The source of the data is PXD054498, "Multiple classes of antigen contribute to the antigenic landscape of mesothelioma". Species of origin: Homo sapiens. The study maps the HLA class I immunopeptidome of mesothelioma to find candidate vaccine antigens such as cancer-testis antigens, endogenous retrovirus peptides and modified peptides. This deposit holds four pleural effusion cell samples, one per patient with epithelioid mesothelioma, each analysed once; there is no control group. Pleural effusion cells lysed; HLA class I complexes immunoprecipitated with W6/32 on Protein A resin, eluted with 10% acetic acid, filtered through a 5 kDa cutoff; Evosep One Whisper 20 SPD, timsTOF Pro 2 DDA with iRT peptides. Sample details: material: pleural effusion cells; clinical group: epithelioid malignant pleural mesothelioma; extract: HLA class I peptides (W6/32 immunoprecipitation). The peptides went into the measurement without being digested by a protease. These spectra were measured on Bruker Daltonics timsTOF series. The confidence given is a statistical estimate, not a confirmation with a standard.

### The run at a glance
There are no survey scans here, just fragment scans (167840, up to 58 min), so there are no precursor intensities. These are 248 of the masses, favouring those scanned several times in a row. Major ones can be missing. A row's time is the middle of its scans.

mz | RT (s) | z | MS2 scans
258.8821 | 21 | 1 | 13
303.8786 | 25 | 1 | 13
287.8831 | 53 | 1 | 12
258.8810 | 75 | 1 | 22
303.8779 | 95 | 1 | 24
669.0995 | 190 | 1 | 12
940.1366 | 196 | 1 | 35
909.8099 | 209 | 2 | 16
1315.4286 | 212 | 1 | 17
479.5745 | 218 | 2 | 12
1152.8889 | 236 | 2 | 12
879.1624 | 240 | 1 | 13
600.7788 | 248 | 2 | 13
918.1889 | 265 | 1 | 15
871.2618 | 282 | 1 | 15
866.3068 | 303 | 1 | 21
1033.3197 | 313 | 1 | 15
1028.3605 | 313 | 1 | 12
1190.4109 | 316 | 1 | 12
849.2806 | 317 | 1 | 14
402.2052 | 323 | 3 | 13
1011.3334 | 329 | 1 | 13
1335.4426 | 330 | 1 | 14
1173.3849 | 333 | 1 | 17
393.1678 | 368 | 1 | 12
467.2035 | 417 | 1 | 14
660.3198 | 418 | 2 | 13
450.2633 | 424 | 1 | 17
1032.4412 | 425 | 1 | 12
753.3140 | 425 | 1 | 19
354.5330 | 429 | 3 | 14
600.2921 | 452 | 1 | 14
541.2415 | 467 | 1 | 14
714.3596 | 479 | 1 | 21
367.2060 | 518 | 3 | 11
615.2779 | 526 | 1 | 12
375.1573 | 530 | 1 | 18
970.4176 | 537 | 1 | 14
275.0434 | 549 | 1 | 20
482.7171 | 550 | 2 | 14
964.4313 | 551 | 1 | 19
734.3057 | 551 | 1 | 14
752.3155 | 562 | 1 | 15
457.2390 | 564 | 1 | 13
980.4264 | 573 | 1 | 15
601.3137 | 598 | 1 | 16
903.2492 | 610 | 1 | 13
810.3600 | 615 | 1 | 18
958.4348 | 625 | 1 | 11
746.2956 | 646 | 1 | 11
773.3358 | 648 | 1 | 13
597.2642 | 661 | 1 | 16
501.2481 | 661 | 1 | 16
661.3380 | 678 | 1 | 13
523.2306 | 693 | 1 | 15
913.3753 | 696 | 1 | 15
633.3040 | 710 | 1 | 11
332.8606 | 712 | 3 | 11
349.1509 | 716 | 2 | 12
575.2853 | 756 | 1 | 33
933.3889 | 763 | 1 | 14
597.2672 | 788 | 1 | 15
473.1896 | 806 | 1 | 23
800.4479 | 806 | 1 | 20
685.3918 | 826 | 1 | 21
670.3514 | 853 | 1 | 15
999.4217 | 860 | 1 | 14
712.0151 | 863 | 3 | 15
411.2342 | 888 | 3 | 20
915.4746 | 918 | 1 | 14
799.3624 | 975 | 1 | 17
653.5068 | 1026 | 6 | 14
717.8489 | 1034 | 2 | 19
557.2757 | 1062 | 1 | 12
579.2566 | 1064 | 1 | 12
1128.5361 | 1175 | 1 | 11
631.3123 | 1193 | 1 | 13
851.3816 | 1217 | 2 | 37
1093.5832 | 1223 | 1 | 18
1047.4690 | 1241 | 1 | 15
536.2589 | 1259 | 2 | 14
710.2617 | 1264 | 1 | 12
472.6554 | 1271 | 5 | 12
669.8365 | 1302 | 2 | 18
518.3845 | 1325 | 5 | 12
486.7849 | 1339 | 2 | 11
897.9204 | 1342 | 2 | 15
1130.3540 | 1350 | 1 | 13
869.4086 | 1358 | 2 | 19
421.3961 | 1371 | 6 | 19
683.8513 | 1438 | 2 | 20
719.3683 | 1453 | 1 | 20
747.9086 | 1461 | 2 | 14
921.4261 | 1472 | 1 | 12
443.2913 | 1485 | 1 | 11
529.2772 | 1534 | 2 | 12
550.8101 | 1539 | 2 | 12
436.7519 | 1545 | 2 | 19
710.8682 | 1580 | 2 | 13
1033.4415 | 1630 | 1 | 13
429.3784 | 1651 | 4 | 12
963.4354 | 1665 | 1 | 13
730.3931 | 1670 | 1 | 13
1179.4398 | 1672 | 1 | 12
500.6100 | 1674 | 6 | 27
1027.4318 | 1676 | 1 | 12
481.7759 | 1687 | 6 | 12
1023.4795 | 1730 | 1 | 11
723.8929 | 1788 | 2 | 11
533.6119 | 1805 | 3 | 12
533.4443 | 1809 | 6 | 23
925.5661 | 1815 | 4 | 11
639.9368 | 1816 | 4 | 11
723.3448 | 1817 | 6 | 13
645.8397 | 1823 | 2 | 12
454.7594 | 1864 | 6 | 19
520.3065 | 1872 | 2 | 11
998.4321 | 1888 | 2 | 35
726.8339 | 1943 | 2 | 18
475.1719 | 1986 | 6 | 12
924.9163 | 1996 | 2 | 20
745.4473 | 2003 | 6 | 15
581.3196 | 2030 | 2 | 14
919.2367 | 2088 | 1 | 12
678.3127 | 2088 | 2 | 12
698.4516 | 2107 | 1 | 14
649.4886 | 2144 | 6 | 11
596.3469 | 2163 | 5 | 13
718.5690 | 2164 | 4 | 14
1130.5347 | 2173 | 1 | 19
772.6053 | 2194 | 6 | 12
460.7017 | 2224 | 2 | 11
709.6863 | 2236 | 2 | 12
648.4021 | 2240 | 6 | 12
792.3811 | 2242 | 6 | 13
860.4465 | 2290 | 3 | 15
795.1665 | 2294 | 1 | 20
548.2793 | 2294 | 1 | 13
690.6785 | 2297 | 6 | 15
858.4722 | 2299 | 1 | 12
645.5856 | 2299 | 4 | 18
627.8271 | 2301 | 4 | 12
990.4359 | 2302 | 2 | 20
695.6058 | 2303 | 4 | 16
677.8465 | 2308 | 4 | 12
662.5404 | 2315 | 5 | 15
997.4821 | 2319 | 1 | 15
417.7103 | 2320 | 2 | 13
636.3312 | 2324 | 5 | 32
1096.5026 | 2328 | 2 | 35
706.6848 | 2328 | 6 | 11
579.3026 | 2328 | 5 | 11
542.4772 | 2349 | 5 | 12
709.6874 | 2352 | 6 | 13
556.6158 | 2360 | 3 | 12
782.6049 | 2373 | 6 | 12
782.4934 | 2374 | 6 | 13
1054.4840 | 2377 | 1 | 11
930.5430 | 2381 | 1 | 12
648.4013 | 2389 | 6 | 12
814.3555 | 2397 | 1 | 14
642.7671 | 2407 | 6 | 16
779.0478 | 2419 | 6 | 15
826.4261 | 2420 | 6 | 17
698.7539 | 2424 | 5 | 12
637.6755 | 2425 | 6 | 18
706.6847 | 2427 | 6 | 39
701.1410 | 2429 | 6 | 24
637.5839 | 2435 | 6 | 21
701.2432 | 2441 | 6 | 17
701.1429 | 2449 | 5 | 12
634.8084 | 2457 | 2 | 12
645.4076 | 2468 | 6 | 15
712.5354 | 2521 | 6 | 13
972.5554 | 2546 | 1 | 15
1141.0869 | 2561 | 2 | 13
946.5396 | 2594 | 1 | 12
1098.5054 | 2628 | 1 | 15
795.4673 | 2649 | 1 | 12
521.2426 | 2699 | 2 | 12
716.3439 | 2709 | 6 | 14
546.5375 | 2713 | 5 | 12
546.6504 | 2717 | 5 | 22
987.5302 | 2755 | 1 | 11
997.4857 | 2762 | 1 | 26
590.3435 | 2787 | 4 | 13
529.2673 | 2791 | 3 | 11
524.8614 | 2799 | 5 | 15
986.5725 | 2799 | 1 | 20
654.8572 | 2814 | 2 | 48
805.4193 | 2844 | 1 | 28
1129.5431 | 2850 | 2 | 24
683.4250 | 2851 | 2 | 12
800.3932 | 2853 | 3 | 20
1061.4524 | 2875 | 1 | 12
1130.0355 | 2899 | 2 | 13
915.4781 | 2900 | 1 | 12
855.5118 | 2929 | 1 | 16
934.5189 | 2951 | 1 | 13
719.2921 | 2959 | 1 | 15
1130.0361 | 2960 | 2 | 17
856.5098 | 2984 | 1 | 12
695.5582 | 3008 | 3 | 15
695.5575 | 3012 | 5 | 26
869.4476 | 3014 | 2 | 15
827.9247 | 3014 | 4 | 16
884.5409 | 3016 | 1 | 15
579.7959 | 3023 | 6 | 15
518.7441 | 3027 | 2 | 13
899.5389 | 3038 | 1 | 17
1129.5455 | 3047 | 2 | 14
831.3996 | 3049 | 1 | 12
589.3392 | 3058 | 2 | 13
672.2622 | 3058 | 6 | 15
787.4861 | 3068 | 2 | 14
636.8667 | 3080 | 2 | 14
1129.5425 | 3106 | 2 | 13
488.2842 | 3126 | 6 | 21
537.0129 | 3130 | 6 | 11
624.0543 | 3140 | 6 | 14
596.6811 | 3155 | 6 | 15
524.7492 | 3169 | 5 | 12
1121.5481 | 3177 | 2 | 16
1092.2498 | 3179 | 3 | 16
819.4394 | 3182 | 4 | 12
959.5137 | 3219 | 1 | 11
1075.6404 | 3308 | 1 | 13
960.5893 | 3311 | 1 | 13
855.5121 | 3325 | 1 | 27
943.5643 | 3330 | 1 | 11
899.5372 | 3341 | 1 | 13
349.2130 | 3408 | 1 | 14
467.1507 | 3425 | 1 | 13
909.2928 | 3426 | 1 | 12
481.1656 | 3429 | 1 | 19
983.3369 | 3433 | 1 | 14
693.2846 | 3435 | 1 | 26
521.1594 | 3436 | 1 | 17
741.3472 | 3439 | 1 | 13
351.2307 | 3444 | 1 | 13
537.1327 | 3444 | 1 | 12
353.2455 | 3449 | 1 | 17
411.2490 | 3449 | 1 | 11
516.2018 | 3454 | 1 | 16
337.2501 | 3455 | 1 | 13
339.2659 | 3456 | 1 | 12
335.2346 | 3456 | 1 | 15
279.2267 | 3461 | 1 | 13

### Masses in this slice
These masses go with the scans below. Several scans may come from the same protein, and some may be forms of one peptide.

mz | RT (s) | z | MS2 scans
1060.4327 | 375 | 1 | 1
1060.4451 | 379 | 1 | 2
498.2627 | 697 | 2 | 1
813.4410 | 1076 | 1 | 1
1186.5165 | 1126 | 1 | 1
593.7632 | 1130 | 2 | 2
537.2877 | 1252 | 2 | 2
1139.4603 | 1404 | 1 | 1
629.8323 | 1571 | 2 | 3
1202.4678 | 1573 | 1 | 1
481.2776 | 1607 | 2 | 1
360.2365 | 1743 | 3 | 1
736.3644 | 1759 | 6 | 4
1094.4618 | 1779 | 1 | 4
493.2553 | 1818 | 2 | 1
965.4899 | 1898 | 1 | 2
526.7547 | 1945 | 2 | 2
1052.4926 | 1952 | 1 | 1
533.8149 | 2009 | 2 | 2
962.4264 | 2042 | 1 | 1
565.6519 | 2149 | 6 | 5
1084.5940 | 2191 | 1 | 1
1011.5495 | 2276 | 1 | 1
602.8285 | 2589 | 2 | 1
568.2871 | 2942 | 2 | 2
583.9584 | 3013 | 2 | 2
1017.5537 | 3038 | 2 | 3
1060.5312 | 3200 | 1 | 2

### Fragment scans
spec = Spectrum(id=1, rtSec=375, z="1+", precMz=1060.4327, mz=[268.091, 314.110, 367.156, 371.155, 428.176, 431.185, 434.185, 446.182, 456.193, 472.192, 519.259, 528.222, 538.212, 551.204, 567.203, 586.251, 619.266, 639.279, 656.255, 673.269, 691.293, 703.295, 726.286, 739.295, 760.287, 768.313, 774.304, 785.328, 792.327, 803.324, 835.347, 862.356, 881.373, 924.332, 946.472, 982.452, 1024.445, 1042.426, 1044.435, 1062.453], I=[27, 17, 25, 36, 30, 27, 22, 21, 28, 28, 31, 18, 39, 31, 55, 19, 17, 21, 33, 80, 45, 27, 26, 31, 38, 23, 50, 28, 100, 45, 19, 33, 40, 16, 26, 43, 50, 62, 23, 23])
Suggested sequence: QETSSSATSY
Reliability: good
Not ruled out: none in contention
From: Exocyst complex component 7 (EXOC7, Q9UPT5)
What each peak is: 446.182 (b4), 528.222 (y5), 673.269 (b7-H2O), 785.328 (y8-H2O), 792.327 (b8), 803.324 (y8), 1042.426 (prec-H2O)

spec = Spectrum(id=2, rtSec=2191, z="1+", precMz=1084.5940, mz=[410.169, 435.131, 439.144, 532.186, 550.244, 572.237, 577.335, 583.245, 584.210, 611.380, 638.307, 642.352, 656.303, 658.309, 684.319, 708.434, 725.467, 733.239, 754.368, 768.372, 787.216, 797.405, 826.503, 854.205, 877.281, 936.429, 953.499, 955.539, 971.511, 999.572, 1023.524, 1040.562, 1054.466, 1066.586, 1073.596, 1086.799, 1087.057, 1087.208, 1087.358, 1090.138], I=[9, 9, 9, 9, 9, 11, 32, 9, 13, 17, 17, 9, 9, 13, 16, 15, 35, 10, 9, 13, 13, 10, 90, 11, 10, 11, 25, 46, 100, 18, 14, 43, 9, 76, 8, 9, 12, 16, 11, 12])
Suggested sequence: EETPNILRI
Reliability: firm
Not ruled out: none in contention
From: Rab11 family-interacting protein 1 (RAB11FIP1, Q6WKZ4)
What each peak is: 611.380 (y5-NH3), 684.319 (b6), 708.434 (y6-NH3), 725.467 (y6), 797.405 (b7), 826.503 (y7), 953.499 (b8), 955.539 (y8), 1066.586 (prec-H2O)

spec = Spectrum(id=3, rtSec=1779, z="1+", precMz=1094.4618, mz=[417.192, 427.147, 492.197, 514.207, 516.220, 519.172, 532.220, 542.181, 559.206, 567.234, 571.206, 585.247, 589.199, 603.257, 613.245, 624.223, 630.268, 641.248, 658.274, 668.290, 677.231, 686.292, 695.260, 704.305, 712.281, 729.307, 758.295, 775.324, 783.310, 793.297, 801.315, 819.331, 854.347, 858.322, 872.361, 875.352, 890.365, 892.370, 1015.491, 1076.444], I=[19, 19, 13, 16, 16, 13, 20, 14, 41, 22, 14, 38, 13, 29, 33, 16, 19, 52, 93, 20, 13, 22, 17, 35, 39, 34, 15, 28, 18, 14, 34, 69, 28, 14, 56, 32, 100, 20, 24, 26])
Suggested sequence: STLDDATDAW
Reliability: firm
Not ruled out: none in contention
From: Stomatin (STOM, P27105)
What each peak is: 417.192 (b4), 514.207 (b5-H2O), 532.220 (b5), 585.247 (b6-H2O), 603.257 (b6), 686.292 (b7-H2O), 704.305 (b7), 793.297 (y7), 801.315 (b8-H2O), 819.331 (b8), 872.361 (b9-H2O), 890.365 (b9), 1076.444 (prec-H2O)

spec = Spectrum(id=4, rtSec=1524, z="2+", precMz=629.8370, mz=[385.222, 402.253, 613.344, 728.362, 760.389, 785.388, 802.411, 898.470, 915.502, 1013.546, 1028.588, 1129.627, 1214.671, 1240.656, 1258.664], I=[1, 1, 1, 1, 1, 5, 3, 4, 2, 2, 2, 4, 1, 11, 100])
Suggested sequence: ETILGDIDRAR
Reliability: firm
Not ruled out: none in contention
From: Crooked neck-like protein 1 (CRNKL1, Q9BZJ0)
What each peak is: 385.222 (y3-NH3), 402.253 (y3), 613.344 (y5-NH3), 728.362 (y6-NH3), 785.388 (y7-NH3), 802.411 (y7), 898.470 (y8-NH3), 915.502 (y8), 1013.546 (b9), 1028.588 (y9), 1129.627 (y10), 1258.664 (prec)

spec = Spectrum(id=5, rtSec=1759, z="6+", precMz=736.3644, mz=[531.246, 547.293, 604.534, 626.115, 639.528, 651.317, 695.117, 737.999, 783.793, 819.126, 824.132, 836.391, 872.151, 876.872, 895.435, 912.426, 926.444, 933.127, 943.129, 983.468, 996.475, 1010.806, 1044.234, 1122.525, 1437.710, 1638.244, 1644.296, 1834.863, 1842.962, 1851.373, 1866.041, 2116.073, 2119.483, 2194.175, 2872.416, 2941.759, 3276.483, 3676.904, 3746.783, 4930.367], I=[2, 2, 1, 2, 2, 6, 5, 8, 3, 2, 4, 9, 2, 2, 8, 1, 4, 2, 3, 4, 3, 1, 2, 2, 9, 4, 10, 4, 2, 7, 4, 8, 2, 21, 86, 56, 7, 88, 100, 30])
Suggested sequence: unidentified

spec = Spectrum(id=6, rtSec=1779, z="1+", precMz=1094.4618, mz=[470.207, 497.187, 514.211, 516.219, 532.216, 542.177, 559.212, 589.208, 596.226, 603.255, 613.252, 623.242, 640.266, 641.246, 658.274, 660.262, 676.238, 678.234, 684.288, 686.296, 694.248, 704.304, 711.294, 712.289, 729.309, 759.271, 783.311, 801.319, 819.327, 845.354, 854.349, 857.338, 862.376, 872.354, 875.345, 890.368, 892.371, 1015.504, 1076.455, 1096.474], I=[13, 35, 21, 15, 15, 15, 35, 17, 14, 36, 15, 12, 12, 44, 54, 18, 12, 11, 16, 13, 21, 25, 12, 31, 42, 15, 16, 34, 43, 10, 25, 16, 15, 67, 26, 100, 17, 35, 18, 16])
The same precursor as scan 3 and at about the same time. Shared peaks include that scan's b5, b6, b7, b8 and b9.
Suggested sequence: STLDDATDAW
Reliability: firm
Not ruled out: none in contention
From: Stomatin (STOM, P27105)
What each peak is: 514.211 (b5-H2O), 532.216 (b5), 603.255 (b6), 660.262 (y6-H2O), 686.296 (b7-H2O), 704.304 (b7), 801.319 (b8-H2O), 819.327 (b8), 862.376 (a9), 872.354 (b9-H2O), 890.368 (b9), 1076.455 (prec-H2O)

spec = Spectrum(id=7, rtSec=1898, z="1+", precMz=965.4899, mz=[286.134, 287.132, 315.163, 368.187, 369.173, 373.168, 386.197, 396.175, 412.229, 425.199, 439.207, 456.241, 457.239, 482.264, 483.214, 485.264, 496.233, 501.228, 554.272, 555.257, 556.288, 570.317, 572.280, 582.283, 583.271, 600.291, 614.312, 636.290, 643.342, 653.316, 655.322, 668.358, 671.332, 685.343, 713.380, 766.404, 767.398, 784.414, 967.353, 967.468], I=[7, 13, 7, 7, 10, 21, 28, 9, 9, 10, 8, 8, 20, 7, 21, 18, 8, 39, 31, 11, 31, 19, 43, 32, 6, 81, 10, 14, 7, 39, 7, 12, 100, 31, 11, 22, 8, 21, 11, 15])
Suggested sequence: DVASQVALY
Reliability: firm
Not ruled out: none in contention
From: mRNA-decapping enzyme 1B (DCP1B, Q8IZD4)
What each peak is: 286.134 (b3), 287.132 (int. ASQ), 315.163 (int. SQV), 373.168 (b4), 386.197 (int. VASQ), 483.214 (b5-H2O), 501.228 (b5), 582.283 (b6-H2O), 583.271 (b6-NH3), 600.291 (b6), 643.342 (a7), 653.316 (b7-H2O), 671.332 (b7), 766.404 (b8-H2O), 767.398 (b8-NH3), 784.414 (b8)

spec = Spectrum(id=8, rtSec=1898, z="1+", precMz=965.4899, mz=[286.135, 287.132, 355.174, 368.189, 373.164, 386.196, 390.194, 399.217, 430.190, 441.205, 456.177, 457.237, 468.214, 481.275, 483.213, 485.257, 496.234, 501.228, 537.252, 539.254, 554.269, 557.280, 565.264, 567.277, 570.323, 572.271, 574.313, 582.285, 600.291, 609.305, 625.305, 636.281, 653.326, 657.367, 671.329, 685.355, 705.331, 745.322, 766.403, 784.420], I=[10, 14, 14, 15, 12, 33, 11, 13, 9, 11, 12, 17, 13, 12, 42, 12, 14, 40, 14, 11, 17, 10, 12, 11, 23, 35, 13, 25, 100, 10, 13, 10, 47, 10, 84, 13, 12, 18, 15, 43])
Same precursor as scan 7 and at about the same time. Recurring here: that scan's b3, b4, b5, b6, b7 and b8.
Suggested sequence: DVASQVALY
Reliability: firm
Not ruled out: none in contention
From: mRNA-decapping enzyme 1B (DCP1B, Q8IZD4)
What each peak is: 286.135 (b3), 287.132 (int. ASQ), 373.164 (b4), 386.196 (int. VASQ), 483.213 (b5-H2O), 501.228 (b5), 582.285 (b6-H2O), 600.291 (b6), 653.326 (b7-H2O), 671.329 (b7), 766.403 (b8-H2O), 784.420 (b8)

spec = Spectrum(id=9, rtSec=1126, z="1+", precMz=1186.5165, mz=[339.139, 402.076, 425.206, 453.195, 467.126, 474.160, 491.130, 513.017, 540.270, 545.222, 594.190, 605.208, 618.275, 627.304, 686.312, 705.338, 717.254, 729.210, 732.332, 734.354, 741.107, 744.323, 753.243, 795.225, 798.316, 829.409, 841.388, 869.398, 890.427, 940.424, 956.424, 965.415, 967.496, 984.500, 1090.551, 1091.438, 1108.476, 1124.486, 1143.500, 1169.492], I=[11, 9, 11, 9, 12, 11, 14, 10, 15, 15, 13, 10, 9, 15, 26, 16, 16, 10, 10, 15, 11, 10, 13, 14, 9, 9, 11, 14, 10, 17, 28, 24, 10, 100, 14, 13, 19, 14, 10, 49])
Suggested sequence: ETHSHIYNW
Reliability: good
Not ruled out: none in contention
From: Mitogen-activated protein kinase 6 (MAPK6, Q16659)
What each peak is: 705.338 (b6), 732.332 (y5), 956.424 (y7), 965.415 (b8-NH3), 1169.492 (prec-NH3)

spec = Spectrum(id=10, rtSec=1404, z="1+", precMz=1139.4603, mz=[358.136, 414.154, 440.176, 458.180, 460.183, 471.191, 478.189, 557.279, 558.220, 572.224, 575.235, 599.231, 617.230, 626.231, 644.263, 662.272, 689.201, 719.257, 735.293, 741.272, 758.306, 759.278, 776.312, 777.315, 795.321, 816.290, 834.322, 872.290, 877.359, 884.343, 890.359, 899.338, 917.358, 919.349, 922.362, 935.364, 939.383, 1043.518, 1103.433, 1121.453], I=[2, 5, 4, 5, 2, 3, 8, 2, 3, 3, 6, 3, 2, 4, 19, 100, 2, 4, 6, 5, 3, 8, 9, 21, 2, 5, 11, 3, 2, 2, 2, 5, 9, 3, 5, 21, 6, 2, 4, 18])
Suggested sequence: EAYNPSDGTW
Reliability: firm
Not ruled out: none in contention
From: Kelch-like ECH-associated protein 1 (KEAP1, Q14145)
What each peak is: 414.154 (int. NPSD), 458.180 (int. PSDGT), 460.183 (y4-H2O), 478.189 (b4), 558.220 (b5-NH3), 575.235 (b5), 644.263 (b6-H2O), 662.272 (b6), 758.306 (y7-H2O), 759.278 (b7-H2O), 776.312 (y7), 834.322 (b8), 917.358 (b9-H2O), 922.362 (y8-NH3), 935.364 (b9), 939.383 (y8), 1121.453 (prec-H2O)

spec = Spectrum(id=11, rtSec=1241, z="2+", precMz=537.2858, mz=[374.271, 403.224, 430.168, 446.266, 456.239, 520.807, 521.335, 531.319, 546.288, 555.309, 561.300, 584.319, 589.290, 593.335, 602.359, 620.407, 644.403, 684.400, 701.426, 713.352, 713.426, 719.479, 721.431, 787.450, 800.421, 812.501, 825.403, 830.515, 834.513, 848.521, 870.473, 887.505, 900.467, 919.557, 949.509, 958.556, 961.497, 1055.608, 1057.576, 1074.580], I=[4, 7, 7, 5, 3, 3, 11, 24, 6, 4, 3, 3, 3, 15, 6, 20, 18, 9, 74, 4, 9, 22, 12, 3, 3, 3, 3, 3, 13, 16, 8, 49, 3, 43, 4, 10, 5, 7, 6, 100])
Suggested sequence: DAWGIKVER
Reliability: firm
Not ruled out: none in contention
From: Stomatin (STOM, P27105)
What each peak is: 403.224 (y3), 430.168 (b4), 531.319 (y4), 644.403 (y5), 684.400 (y6-NH3), 701.426 (y6), 870.473 (y7-NH3), 887.505 (y7), 958.556 (y8)

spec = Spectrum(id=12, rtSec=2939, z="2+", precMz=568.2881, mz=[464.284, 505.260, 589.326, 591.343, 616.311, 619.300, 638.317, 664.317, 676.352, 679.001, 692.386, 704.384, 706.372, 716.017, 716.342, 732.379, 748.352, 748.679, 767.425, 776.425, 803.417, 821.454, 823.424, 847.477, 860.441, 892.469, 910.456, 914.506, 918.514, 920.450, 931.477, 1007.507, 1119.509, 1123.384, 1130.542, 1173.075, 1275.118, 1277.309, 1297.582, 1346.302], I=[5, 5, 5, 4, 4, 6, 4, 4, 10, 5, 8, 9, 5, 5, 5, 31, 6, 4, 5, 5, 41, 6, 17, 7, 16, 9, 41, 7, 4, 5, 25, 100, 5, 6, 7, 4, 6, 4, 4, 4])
Suggested sequence: GAPSFRMLAW
Reliability: firm
Not ruled out: none in contention
From: Folliculin (FLCN, Q8NFG4)
What each peak is: 616.311 (b6), 619.300 (int. PSFRM), 676.352 (y5), 732.379 (int. PSFRML), 823.424 (y6), 860.441 (b8), 910.456 (y7), 931.477 (b9), 1007.507 (y8)

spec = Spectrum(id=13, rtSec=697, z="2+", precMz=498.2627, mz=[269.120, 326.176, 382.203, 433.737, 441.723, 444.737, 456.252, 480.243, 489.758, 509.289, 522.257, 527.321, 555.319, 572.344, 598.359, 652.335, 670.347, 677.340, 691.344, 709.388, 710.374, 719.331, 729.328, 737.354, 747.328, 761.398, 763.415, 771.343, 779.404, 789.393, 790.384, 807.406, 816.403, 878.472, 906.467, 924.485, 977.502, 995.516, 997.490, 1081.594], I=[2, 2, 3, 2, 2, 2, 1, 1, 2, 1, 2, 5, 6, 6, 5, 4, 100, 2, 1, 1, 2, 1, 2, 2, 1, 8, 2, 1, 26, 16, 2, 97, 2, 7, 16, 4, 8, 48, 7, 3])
Suggested sequence: ERIGVDHVA
Reliability: firm
Not ruled out: none in contention
From: COP9 signalosome complex subunit 6 (COPS6, Q7L5N1)
What each peak is: 269.120 (b2-NH3), 326.176 (y3), 382.203 (b3-NH3), 433.737 (y8++), 444.737 (b8-H2O++), 456.252 (b4), 489.758 (prec-NH3++), 522.257 (y5-H2O), 527.321 (a5), 555.319 (b5), 652.335 (b6-H2O), 670.347 (b6), 710.374 (y7), 779.404 (a7), 789.393 (b7-H2O), 790.384 (b7-NH3), 807.406 (b7), 878.472 (a8), 906.467 (b8), 995.516 (prec)

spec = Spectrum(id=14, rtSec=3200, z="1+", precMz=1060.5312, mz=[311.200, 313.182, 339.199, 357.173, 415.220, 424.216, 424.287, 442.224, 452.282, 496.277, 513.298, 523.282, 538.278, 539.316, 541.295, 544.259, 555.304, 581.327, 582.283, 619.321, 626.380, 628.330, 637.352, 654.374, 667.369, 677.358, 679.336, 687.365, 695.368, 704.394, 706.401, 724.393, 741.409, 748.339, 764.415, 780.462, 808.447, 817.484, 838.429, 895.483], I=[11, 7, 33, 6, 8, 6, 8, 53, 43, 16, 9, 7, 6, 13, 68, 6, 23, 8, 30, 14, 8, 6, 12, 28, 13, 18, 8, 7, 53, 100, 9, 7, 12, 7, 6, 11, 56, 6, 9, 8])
Suggested sequence: NVVEVLSDW
Reliability: firm
Not ruled out: none in contention
From: Amyloid beta A4 precursor protein-binding family B member 1-interacting protein (APBB1IP, Q7Z5R6)
What each peak is: 313.182 (b3), 415.220 (int. VLSD), 424.216 (b4-H2O), 442.224 (b4), 513.298 (a5), 523.282 (b5-H2O), 541.295 (b5), 626.380 (a6), 637.352 (b6-NH3), 654.374 (b6), 724.393 (b7-NH3), 741.409 (b7), 748.339 (y6), 838.429 (b8-H2O)

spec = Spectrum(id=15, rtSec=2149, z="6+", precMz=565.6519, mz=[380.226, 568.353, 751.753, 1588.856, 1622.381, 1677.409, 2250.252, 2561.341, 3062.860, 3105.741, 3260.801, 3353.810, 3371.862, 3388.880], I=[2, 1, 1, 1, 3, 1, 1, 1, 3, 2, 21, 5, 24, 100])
Suggested sequence: no peptide assigned

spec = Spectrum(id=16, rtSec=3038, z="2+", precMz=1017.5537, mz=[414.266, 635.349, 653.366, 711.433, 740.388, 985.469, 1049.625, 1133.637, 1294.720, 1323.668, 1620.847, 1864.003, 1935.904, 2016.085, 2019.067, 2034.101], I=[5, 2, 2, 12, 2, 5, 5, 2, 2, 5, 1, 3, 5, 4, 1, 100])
Suggested sequence: LGPNTGLSGGMPGALPSLPGKI
Reliability: good
Not ruled out: none in contention
From: Mitochondrial import receptor subunit TOM22 homolog (TOMM22, Q9NS69)
What each peak is: 414.266 (y4), 635.349 (b7-H2O), 653.366 (b7), 711.433 (y7), 740.388 (b8), 985.469 (b11), 1049.625 (y11), 1294.720 (y14), 1323.668 (b15), 1620.847 (b18), 1864.003 (y20), 2034.101 (prec)

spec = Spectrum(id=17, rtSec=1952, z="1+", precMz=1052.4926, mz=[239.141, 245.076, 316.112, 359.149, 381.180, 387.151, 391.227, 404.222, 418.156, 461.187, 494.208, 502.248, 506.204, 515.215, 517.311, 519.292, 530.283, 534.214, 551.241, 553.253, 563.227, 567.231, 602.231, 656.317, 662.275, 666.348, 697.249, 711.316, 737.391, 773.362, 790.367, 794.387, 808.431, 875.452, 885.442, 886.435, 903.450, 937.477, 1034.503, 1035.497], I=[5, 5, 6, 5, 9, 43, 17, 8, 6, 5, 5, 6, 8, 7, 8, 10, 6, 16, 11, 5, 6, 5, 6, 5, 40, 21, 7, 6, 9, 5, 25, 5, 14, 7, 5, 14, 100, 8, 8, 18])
Suggested sequence: DEAAFQKLM
Reliability: firm
Not ruled out: none in contention
From: Protein S100-A4 (S100A4, P26447)
What each peak is: 245.076 (b2), 316.112 (b3), 359.149 (a4), 387.151 (b4), 391.227 (y3), 404.222 (int. FQK), 517.311 (int. FQKL), 519.292 (y4), 534.214 (b5), 662.275 (b6), 666.348 (y5), 737.391 (y6), 790.367 (b7), 808.431 (y7), 875.452 (a8), 885.442 (b8-H2O), 886.435 (b8-NH3), 903.450 (b8), 937.477 (y8), 1034.503 (prec-H2O)

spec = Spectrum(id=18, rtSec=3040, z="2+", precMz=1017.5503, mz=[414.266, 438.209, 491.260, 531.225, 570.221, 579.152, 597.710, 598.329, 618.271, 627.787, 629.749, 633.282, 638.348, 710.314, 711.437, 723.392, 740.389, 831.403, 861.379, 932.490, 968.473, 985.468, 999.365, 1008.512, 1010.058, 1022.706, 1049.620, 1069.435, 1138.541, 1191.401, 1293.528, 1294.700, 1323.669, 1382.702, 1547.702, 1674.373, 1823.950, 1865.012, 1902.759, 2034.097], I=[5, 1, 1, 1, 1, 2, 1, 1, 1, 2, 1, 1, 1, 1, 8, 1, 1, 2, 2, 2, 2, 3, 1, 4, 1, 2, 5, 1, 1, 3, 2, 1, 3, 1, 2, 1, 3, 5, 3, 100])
Same precursor as scan 16 and at about the same time. Shared peaks include scan 16's b8, b11, b15, y4, y7, y11 and y14.
Suggested sequence: LGPNTGLSGGMPGALPSLPGKI
Reliability: tentative
Not ruled out: none in contention
From: Mitochondrial import receptor subunit TOM22 homolog (TOMM22, Q9NS69), if the peptide is right
What each peak is: 414.266 (y4), 711.437 (y7), 740.389 (b8), 932.490 (y20++), 985.468 (b11), 1049.620 (y11), 1294.700 (y14), 1323.669 (b15), 2034.097 (prec)

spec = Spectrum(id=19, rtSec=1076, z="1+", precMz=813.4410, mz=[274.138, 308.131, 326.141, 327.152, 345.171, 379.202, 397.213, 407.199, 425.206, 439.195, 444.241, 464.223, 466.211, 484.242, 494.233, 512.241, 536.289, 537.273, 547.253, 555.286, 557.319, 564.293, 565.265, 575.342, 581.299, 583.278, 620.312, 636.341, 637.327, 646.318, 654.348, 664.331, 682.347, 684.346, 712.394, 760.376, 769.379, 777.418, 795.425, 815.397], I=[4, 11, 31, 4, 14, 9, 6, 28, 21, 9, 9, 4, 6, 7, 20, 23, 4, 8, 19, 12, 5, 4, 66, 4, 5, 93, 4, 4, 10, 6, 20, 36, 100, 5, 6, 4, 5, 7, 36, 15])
Suggested sequence: THSVSAVL
Reliability: firm
Not ruled out: none in contention
From: Amyloid beta A4 precursor protein-binding family B member 1-interacting protein (APBB1IP, Q7Z5R6)
What each peak is: 274.138 (int. SVS), 326.141 (b3), 345.171 (int. SVSA), 397.213 (a4), 407.199 (b4-H2O), 425.206 (b4), 484.242 (a5), 494.233 (b5-H2O), 512.241 (b5), 555.286 (a6), 557.319 (y6-H2O), 565.265 (b6-H2O), 575.342 (y6), 583.278 (b6), 654.348 (a7), 664.331 (b7-H2O), 682.347 (b7), 712.394 (y7), 795.425 (prec-H2O)

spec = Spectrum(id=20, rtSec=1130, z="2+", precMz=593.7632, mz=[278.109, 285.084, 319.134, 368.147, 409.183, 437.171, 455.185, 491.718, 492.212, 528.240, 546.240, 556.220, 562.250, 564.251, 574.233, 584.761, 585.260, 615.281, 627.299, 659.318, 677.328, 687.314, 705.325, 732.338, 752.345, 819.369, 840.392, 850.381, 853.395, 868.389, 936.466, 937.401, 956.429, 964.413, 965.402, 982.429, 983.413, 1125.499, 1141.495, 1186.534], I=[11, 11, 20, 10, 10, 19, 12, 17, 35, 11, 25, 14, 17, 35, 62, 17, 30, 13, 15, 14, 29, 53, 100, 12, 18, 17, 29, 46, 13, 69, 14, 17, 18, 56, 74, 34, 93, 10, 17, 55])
Same neutral mass as scan 9, at another charge and at about the same time. Recurring here: scan 9's b6, y5 and y7.
Suggested sequence: ETHSHIYNW
Reliability: firm
Not ruled out: none in contention
From: Mitogen-activated protein kinase 6 (MAPK6, Q16659)
What each peak is: 278.109 (int. YN), 319.134 (y2), 437.171 (b4-H2O), 455.185 (b4), 491.718 (b8++), 574.233 (b5-H2O), 584.761 (prec-H2O++), 677.328 (a6), 687.314 (b6-H2O), 705.325 (b6), 732.338 (y5), 819.369 (y6), 840.392 (a7), 850.381 (b7-H2O), 868.389 (b7), 956.429 (y7), 964.413 (b8-H2O), 965.402 (b8-NH3), 982.429 (b8)

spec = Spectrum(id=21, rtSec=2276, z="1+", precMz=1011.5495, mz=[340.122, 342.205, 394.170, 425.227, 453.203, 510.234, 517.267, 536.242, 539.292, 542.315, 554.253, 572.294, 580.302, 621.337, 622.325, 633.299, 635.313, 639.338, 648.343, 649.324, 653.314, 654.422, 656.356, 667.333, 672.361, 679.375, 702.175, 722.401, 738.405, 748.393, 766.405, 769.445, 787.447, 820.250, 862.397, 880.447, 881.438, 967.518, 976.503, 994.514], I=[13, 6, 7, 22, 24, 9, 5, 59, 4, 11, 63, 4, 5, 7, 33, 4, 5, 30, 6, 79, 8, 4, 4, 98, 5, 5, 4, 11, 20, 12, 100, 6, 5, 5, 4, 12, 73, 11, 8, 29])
Suggested sequence: SHDLTLVNL
Reliability: firm
Not ruled out: none in contention
From: Endonuclease/exonuclease/phosphatase family domain-containing protein 1 (EEPD1, Q7L9B9)
What each peak is: 340.122 (b3), 453.203 (b4), 536.242 (b5-H2O), 542.315 (y5-NH3), 554.253 (b5), 639.338 (a6), 649.324 (b6-H2O), 654.422 (y6-H2O), 667.333 (b6), 738.405 (a7), 748.393 (b7-H2O), 766.405 (b7), 769.445 (y7-H2O), 787.447 (y7), 880.447 (b8), 994.514 (prec-NH3)

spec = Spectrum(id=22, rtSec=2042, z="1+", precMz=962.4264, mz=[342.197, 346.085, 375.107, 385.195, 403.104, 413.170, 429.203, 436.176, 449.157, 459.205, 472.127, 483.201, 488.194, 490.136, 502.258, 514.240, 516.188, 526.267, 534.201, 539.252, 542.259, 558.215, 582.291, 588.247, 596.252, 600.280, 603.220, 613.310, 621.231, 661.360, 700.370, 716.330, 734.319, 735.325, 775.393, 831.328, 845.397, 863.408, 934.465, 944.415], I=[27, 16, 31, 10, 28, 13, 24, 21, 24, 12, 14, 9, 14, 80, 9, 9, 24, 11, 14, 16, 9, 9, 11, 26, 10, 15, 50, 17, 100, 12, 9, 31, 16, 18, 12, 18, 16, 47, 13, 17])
Suggested sequence: DLISGDDDL
Reliability: firm
Not ruled out: none in contention
From: Exocyst complex component 7 (EXOC7, Q9UPT5)
What each peak is: 342.197 (b3), 346.085 (int. DDD), 375.107 (int. SGDD), 403.104 (int. GDDD), 516.188 (y5-H2O), 534.201 (y5), 603.220 (y6-H2O), 621.231 (y6), 734.319 (y7), 831.328 (b8), 944.415 (prec-H2O)

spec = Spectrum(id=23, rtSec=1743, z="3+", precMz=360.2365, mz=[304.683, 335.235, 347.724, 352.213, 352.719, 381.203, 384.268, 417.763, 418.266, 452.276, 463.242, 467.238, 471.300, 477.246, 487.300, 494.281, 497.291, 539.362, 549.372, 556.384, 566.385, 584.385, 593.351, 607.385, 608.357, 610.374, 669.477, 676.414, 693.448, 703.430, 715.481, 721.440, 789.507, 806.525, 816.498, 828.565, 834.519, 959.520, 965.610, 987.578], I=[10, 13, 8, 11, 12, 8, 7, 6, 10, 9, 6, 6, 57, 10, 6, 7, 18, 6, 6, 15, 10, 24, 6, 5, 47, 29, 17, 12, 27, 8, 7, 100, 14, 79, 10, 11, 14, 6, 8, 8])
Suggested sequence: LHSRVKLIL
Reliability: firm
Not ruled out: none in contention
From: COP9 signalosome complex subunit 6 (COPS6, Q7L5N1)
What each peak is: 352.213 (b6-H2O++), 352.719 (b6-NH3++), 384.268 (int. RVK), 417.763 (b7++), 471.300 (int. SRVK), 477.246 (b4-NH3), 494.281 (b4), 593.351 (b5), 693.448 (a6), 703.430 (b6-H2O), 721.440 (b6), 806.525 (a7), 816.498 (b7-H2O), 828.565 (y7), 834.519 (b7), 965.610 (y8)

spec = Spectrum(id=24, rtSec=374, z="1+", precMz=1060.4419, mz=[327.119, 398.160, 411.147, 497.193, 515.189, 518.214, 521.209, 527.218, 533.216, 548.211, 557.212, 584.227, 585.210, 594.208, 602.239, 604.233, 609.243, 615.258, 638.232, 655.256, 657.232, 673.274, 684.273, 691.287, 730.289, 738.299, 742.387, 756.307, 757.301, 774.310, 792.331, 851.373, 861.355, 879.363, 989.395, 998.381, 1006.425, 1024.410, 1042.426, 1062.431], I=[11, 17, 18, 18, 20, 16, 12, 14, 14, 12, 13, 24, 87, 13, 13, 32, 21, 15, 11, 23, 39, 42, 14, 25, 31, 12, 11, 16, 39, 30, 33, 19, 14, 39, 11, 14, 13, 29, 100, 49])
Suggested sequence: QETSSSATSY
Reliability: firm
Not ruled out: none in contention
From: Exocyst complex component 7 (EXOC7, Q9UPT5)
What each peak is: 533.216 (b5), 602.239 (b6-H2O), 615.258 (y6), 673.274 (b7-H2O), 684.273 (y7-H2O), 691.287 (b7), 792.331 (b8), 851.373 (a9), 861.355 (b9-H2O), 879.363 (b9), 1042.426 (prec-H2O)

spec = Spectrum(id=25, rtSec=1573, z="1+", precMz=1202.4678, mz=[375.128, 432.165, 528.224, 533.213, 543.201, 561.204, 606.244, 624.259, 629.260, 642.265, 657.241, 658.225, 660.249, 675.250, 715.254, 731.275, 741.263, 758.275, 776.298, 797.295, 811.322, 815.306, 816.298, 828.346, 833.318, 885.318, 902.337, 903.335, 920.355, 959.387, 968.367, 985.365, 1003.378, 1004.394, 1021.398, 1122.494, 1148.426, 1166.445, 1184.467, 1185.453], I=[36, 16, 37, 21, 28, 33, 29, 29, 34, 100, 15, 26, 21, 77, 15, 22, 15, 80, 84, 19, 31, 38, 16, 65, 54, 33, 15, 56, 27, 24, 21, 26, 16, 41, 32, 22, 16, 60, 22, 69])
Suggested sequence: ENMWNTGSTY
Reliability: firm
Not ruled out: none in contention
From: Histone-arginine methyltransferase CARM1 (CARM1, Q86X55)
What each peak is: 375.128 (b3), 432.165 (int. NMW), 528.224 (y5), 533.213 (a4), 561.204 (b4), 624.259 (y6-H2O), 642.265 (y6), 657.241 (b5-H2O), 658.225 (b5-NH3), 675.250 (b5), 776.298 (b6), 811.322 (y7-NH3), 815.306 (b7-H2O), 816.298 (b7-NH3), 828.346 (y7), 833.318 (b7), 902.337 (b8-H2O), 903.335 (b8-NH3), 920.355 (b8), 959.387 (y8), 1003.378 (b9-H2O), 1021.398 (b9), 1184.467 (prec-H2O), 1185.453 (prec-NH3)

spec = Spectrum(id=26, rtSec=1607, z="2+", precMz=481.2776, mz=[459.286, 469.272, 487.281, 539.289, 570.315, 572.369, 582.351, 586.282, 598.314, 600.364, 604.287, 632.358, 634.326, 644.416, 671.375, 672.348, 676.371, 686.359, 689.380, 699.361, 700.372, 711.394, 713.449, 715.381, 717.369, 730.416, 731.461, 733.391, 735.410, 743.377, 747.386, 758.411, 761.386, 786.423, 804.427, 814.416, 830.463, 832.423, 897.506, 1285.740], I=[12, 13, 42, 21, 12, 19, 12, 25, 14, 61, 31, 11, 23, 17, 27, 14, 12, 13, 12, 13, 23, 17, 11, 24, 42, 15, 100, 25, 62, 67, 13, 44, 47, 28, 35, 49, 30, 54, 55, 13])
Suggested sequence: TESGKTLLL
Reliability: firm
Not ruled out: none in contention
From: Calcineurin-binding protein cabin-1 (CABIN1, Q9Y6J0)
What each peak is: 586.282 (b6-H2O), 604.287 (b6), 644.416 (y6), 689.380 (a7), 699.361 (b7-H2O), 713.449 (y7-H2O), 717.369 (b7), 731.461 (y7), 830.463 (b8)

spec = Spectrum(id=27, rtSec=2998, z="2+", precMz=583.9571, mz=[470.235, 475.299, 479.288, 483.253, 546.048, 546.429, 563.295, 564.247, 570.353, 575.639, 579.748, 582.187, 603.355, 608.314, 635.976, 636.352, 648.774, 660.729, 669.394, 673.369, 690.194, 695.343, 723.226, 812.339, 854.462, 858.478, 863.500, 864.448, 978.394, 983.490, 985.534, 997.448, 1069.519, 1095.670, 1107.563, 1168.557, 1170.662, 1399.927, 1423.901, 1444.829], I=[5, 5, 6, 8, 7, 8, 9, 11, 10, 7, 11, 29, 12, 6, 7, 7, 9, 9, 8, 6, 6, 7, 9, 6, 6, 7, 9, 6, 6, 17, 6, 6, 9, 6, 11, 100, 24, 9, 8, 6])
Suggested sequence: none found

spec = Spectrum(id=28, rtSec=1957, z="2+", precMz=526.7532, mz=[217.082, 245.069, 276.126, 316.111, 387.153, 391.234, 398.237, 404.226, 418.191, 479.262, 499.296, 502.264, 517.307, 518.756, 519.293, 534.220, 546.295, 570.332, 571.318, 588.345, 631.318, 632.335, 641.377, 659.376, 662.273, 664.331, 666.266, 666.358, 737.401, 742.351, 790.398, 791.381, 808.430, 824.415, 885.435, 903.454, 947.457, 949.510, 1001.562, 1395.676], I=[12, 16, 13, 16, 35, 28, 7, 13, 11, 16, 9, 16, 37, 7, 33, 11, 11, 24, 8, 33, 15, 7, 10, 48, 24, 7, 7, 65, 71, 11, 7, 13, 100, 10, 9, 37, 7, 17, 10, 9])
The same neutral mass as scan 17, at another charge and at about the same time. The peaks in common include that scan's b5, b6, b8, y3, y4, y5, y6 and y7.
Suggested sequence: DEAAFQKLM
Reliability: firm
Not ruled out: none in contention
From: Protein S100-A4 (S100A4, P26447)
What each peak is: 217.082 (a2), 245.069 (b2), 316.111 (b3), 387.153 (b4), 391.234 (y3), 404.226 (int. FQK), 502.264 (y4-NH3), 517.307 (int. FQKL), 519.293 (y4), 534.220 (b5), 662.273 (b6), 666.358 (y5), 737.401 (y6), 808.430 (y7), 885.435 (b8-H2O), 903.454 (b8)

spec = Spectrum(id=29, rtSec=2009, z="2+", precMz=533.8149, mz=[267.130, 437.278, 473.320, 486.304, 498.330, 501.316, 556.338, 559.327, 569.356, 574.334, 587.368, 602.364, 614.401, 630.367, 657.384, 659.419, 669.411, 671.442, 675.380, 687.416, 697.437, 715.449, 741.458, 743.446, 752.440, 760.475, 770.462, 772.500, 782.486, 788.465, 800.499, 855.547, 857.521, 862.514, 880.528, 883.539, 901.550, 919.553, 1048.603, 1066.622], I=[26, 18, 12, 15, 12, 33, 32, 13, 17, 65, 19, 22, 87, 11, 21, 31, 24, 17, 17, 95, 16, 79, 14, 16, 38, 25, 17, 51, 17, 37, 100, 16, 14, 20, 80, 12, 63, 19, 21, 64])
Suggested sequence: SVKKMILTF
Reliability: firm
Not ruled out: none in contention
From: Beta-catenin-like protein 1 (CTNNBL1, Q8WYA6)
What each peak is: 267.130 (y2), 486.304 (int. KMIL), 501.316 (int. KKMI), 574.334 (b5), 659.419 (a6), 669.411 (b6-H2O), 687.416 (b6), 752.440 (y6), 772.500 (a7), 782.486 (b7-H2O), 800.499 (b7), 862.514 (y7-H2O), 880.528 (y7), 883.539 (b8-H2O), 901.550 (b8), 1066.622 (prec)

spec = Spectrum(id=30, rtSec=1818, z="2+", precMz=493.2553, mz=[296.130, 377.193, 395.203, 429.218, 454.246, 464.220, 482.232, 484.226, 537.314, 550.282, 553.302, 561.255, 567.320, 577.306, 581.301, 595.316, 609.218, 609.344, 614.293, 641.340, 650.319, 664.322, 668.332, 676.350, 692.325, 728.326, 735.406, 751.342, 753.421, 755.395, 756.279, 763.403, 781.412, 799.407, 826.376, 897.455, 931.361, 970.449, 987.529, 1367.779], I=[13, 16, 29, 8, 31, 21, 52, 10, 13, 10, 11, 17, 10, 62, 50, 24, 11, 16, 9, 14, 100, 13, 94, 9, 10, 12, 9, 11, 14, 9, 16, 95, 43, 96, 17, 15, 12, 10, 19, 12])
Suggested sequence: SVSAHVSIW
Reliability: firm
Not ruled out: none in contention
From: Solute carrier family 35 member E1 (SLC35E1, Q96K37)
What each peak is: 296.130 (int. SAH), 395.203 (int. VSAH), 464.220 (b5-H2O), 482.232 (b5), 553.302 (a6), 581.301 (b6), 641.340 (y5), 650.319 (b7-H2O), 668.332 (b7), 753.421 (a8), 763.403 (b8-H2O), 781.412 (b8), 799.407 (y7)

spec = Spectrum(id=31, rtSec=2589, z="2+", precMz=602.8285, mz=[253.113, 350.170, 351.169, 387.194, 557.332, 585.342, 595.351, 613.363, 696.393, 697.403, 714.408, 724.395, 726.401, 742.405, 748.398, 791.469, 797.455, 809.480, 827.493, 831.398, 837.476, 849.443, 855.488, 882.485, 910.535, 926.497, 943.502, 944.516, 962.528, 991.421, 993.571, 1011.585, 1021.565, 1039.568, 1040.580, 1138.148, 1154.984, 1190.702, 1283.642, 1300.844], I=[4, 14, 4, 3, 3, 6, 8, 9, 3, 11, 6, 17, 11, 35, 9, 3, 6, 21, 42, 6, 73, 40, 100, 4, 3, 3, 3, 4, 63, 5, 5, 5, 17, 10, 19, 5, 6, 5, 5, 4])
Suggested sequence: ELLTRELPSF
Reliability: firm
Not ruled out: none in contention
From: Protein S100-A4 (S100A4, P26447)
What each peak is: 253.113 (y2), 350.170 (y3), 351.169 (y3 M+1), 387.194 (int. TRE), 595.351 (b5-H2O), 613.363 (b5), 714.408 (a6), 724.395 (b6-H2O), 742.405 (b6), 748.398 (y6), 827.493 (a7), 837.476 (b7-H2O), 849.443 (y7), 855.488 (b7), 944.516 (y8-H2O), 962.528 (y8), 1011.585 (a9), 1021.565 (b9-H2O), 1039.568 (b9)

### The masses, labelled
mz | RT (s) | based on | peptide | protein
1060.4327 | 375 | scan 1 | QETSSSATSY | EXOC7
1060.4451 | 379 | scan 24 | QETSSSATSY | EXOC7
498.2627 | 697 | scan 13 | ERIGVDHVA | COPS6
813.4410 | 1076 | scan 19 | THSVSAVL | APBB1IP
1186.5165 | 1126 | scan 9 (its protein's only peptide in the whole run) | ETHSHIYNW | MAPK6 (rests on one peptide)
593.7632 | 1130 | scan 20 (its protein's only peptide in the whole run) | ETHSHIYNW | MAPK6 (rests on one peptide)
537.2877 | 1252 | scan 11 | DAWGIKVER | STOM
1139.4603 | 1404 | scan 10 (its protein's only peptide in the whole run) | EAYNPSDGTW | KEAP1 (rests on one peptide)
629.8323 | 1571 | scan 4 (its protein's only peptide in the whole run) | ETILGDIDRAR | CRNKL1 (rests on one peptide)
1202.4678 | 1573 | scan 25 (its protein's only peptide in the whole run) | ENMWNTGSTY | CARM1 (rests on one peptide)
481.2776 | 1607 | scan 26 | TESGKTLLL | CABIN1
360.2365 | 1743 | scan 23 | LHSRVKLIL | COPS6
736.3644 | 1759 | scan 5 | not assigned | -
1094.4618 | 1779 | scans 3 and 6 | STLDDATDAW | STOM
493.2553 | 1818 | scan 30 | SVSAHVSIW | SLC35E1
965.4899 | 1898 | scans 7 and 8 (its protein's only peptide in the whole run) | DVASQVALY | DCP1B (rests on one peptide)
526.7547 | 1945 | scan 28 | DEAAFQKLM | S100A4
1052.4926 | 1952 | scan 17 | DEAAFQKLM | S100A4
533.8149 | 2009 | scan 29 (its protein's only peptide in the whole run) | SVKKMILTF | CTNNBL1 (rests on one peptide)
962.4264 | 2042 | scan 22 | DLISGDDDL | EXOC7
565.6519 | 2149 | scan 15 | not assigned | -
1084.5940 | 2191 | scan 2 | EETPNILRI | RAB11FIP1
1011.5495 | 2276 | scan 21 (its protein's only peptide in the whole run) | SHDLTLVNL | EEPD1 (rests on one peptide)
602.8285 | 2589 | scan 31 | ELLTRELPSF | S100A4
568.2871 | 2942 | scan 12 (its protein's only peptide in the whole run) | GAPSFRMLAW | FLCN (rests on one peptide)
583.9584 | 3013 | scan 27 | not assigned | -
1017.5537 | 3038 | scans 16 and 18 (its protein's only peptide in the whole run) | LGPNTGLSGGMPGALPSLPGKI | TOMM22 (rests on one peptide)
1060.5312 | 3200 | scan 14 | NVVEVLSDW | APBB1IP

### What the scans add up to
- Scans 1, 22 and 24: 2 peptides of Exocyst complex component 7 (EXOC7, Q9UPT5). These scans cover residues 172-180 and 527-536 of its 735 residues.
- Scans 3, 6 and 11: 2 peptides of Stomatin (STOM, P27105). These scans cover residues 176-191 of its 288 residues.
- Scans 13 and 23: 2 peptides of COP9 signalosome complex subunit 6 (COPS6, Q7L5N1). These scans cover residues 196-204 and 231-239 of its 327 residues.
- Scans 14 and 19: 2 peptides of Amyloid beta A4 precursor protein-binding family B member 1-interacting protein (APBB1IP, Q7Z5R6). These scans cover residues 239-247 and 473-480 of its 666 residues.
- Scans 17, 28 and 31: 2 peptides of Protein S100-A4 (S100A4, P26447). These scans cover residues 36-45 and 51-59 of its 101 residues.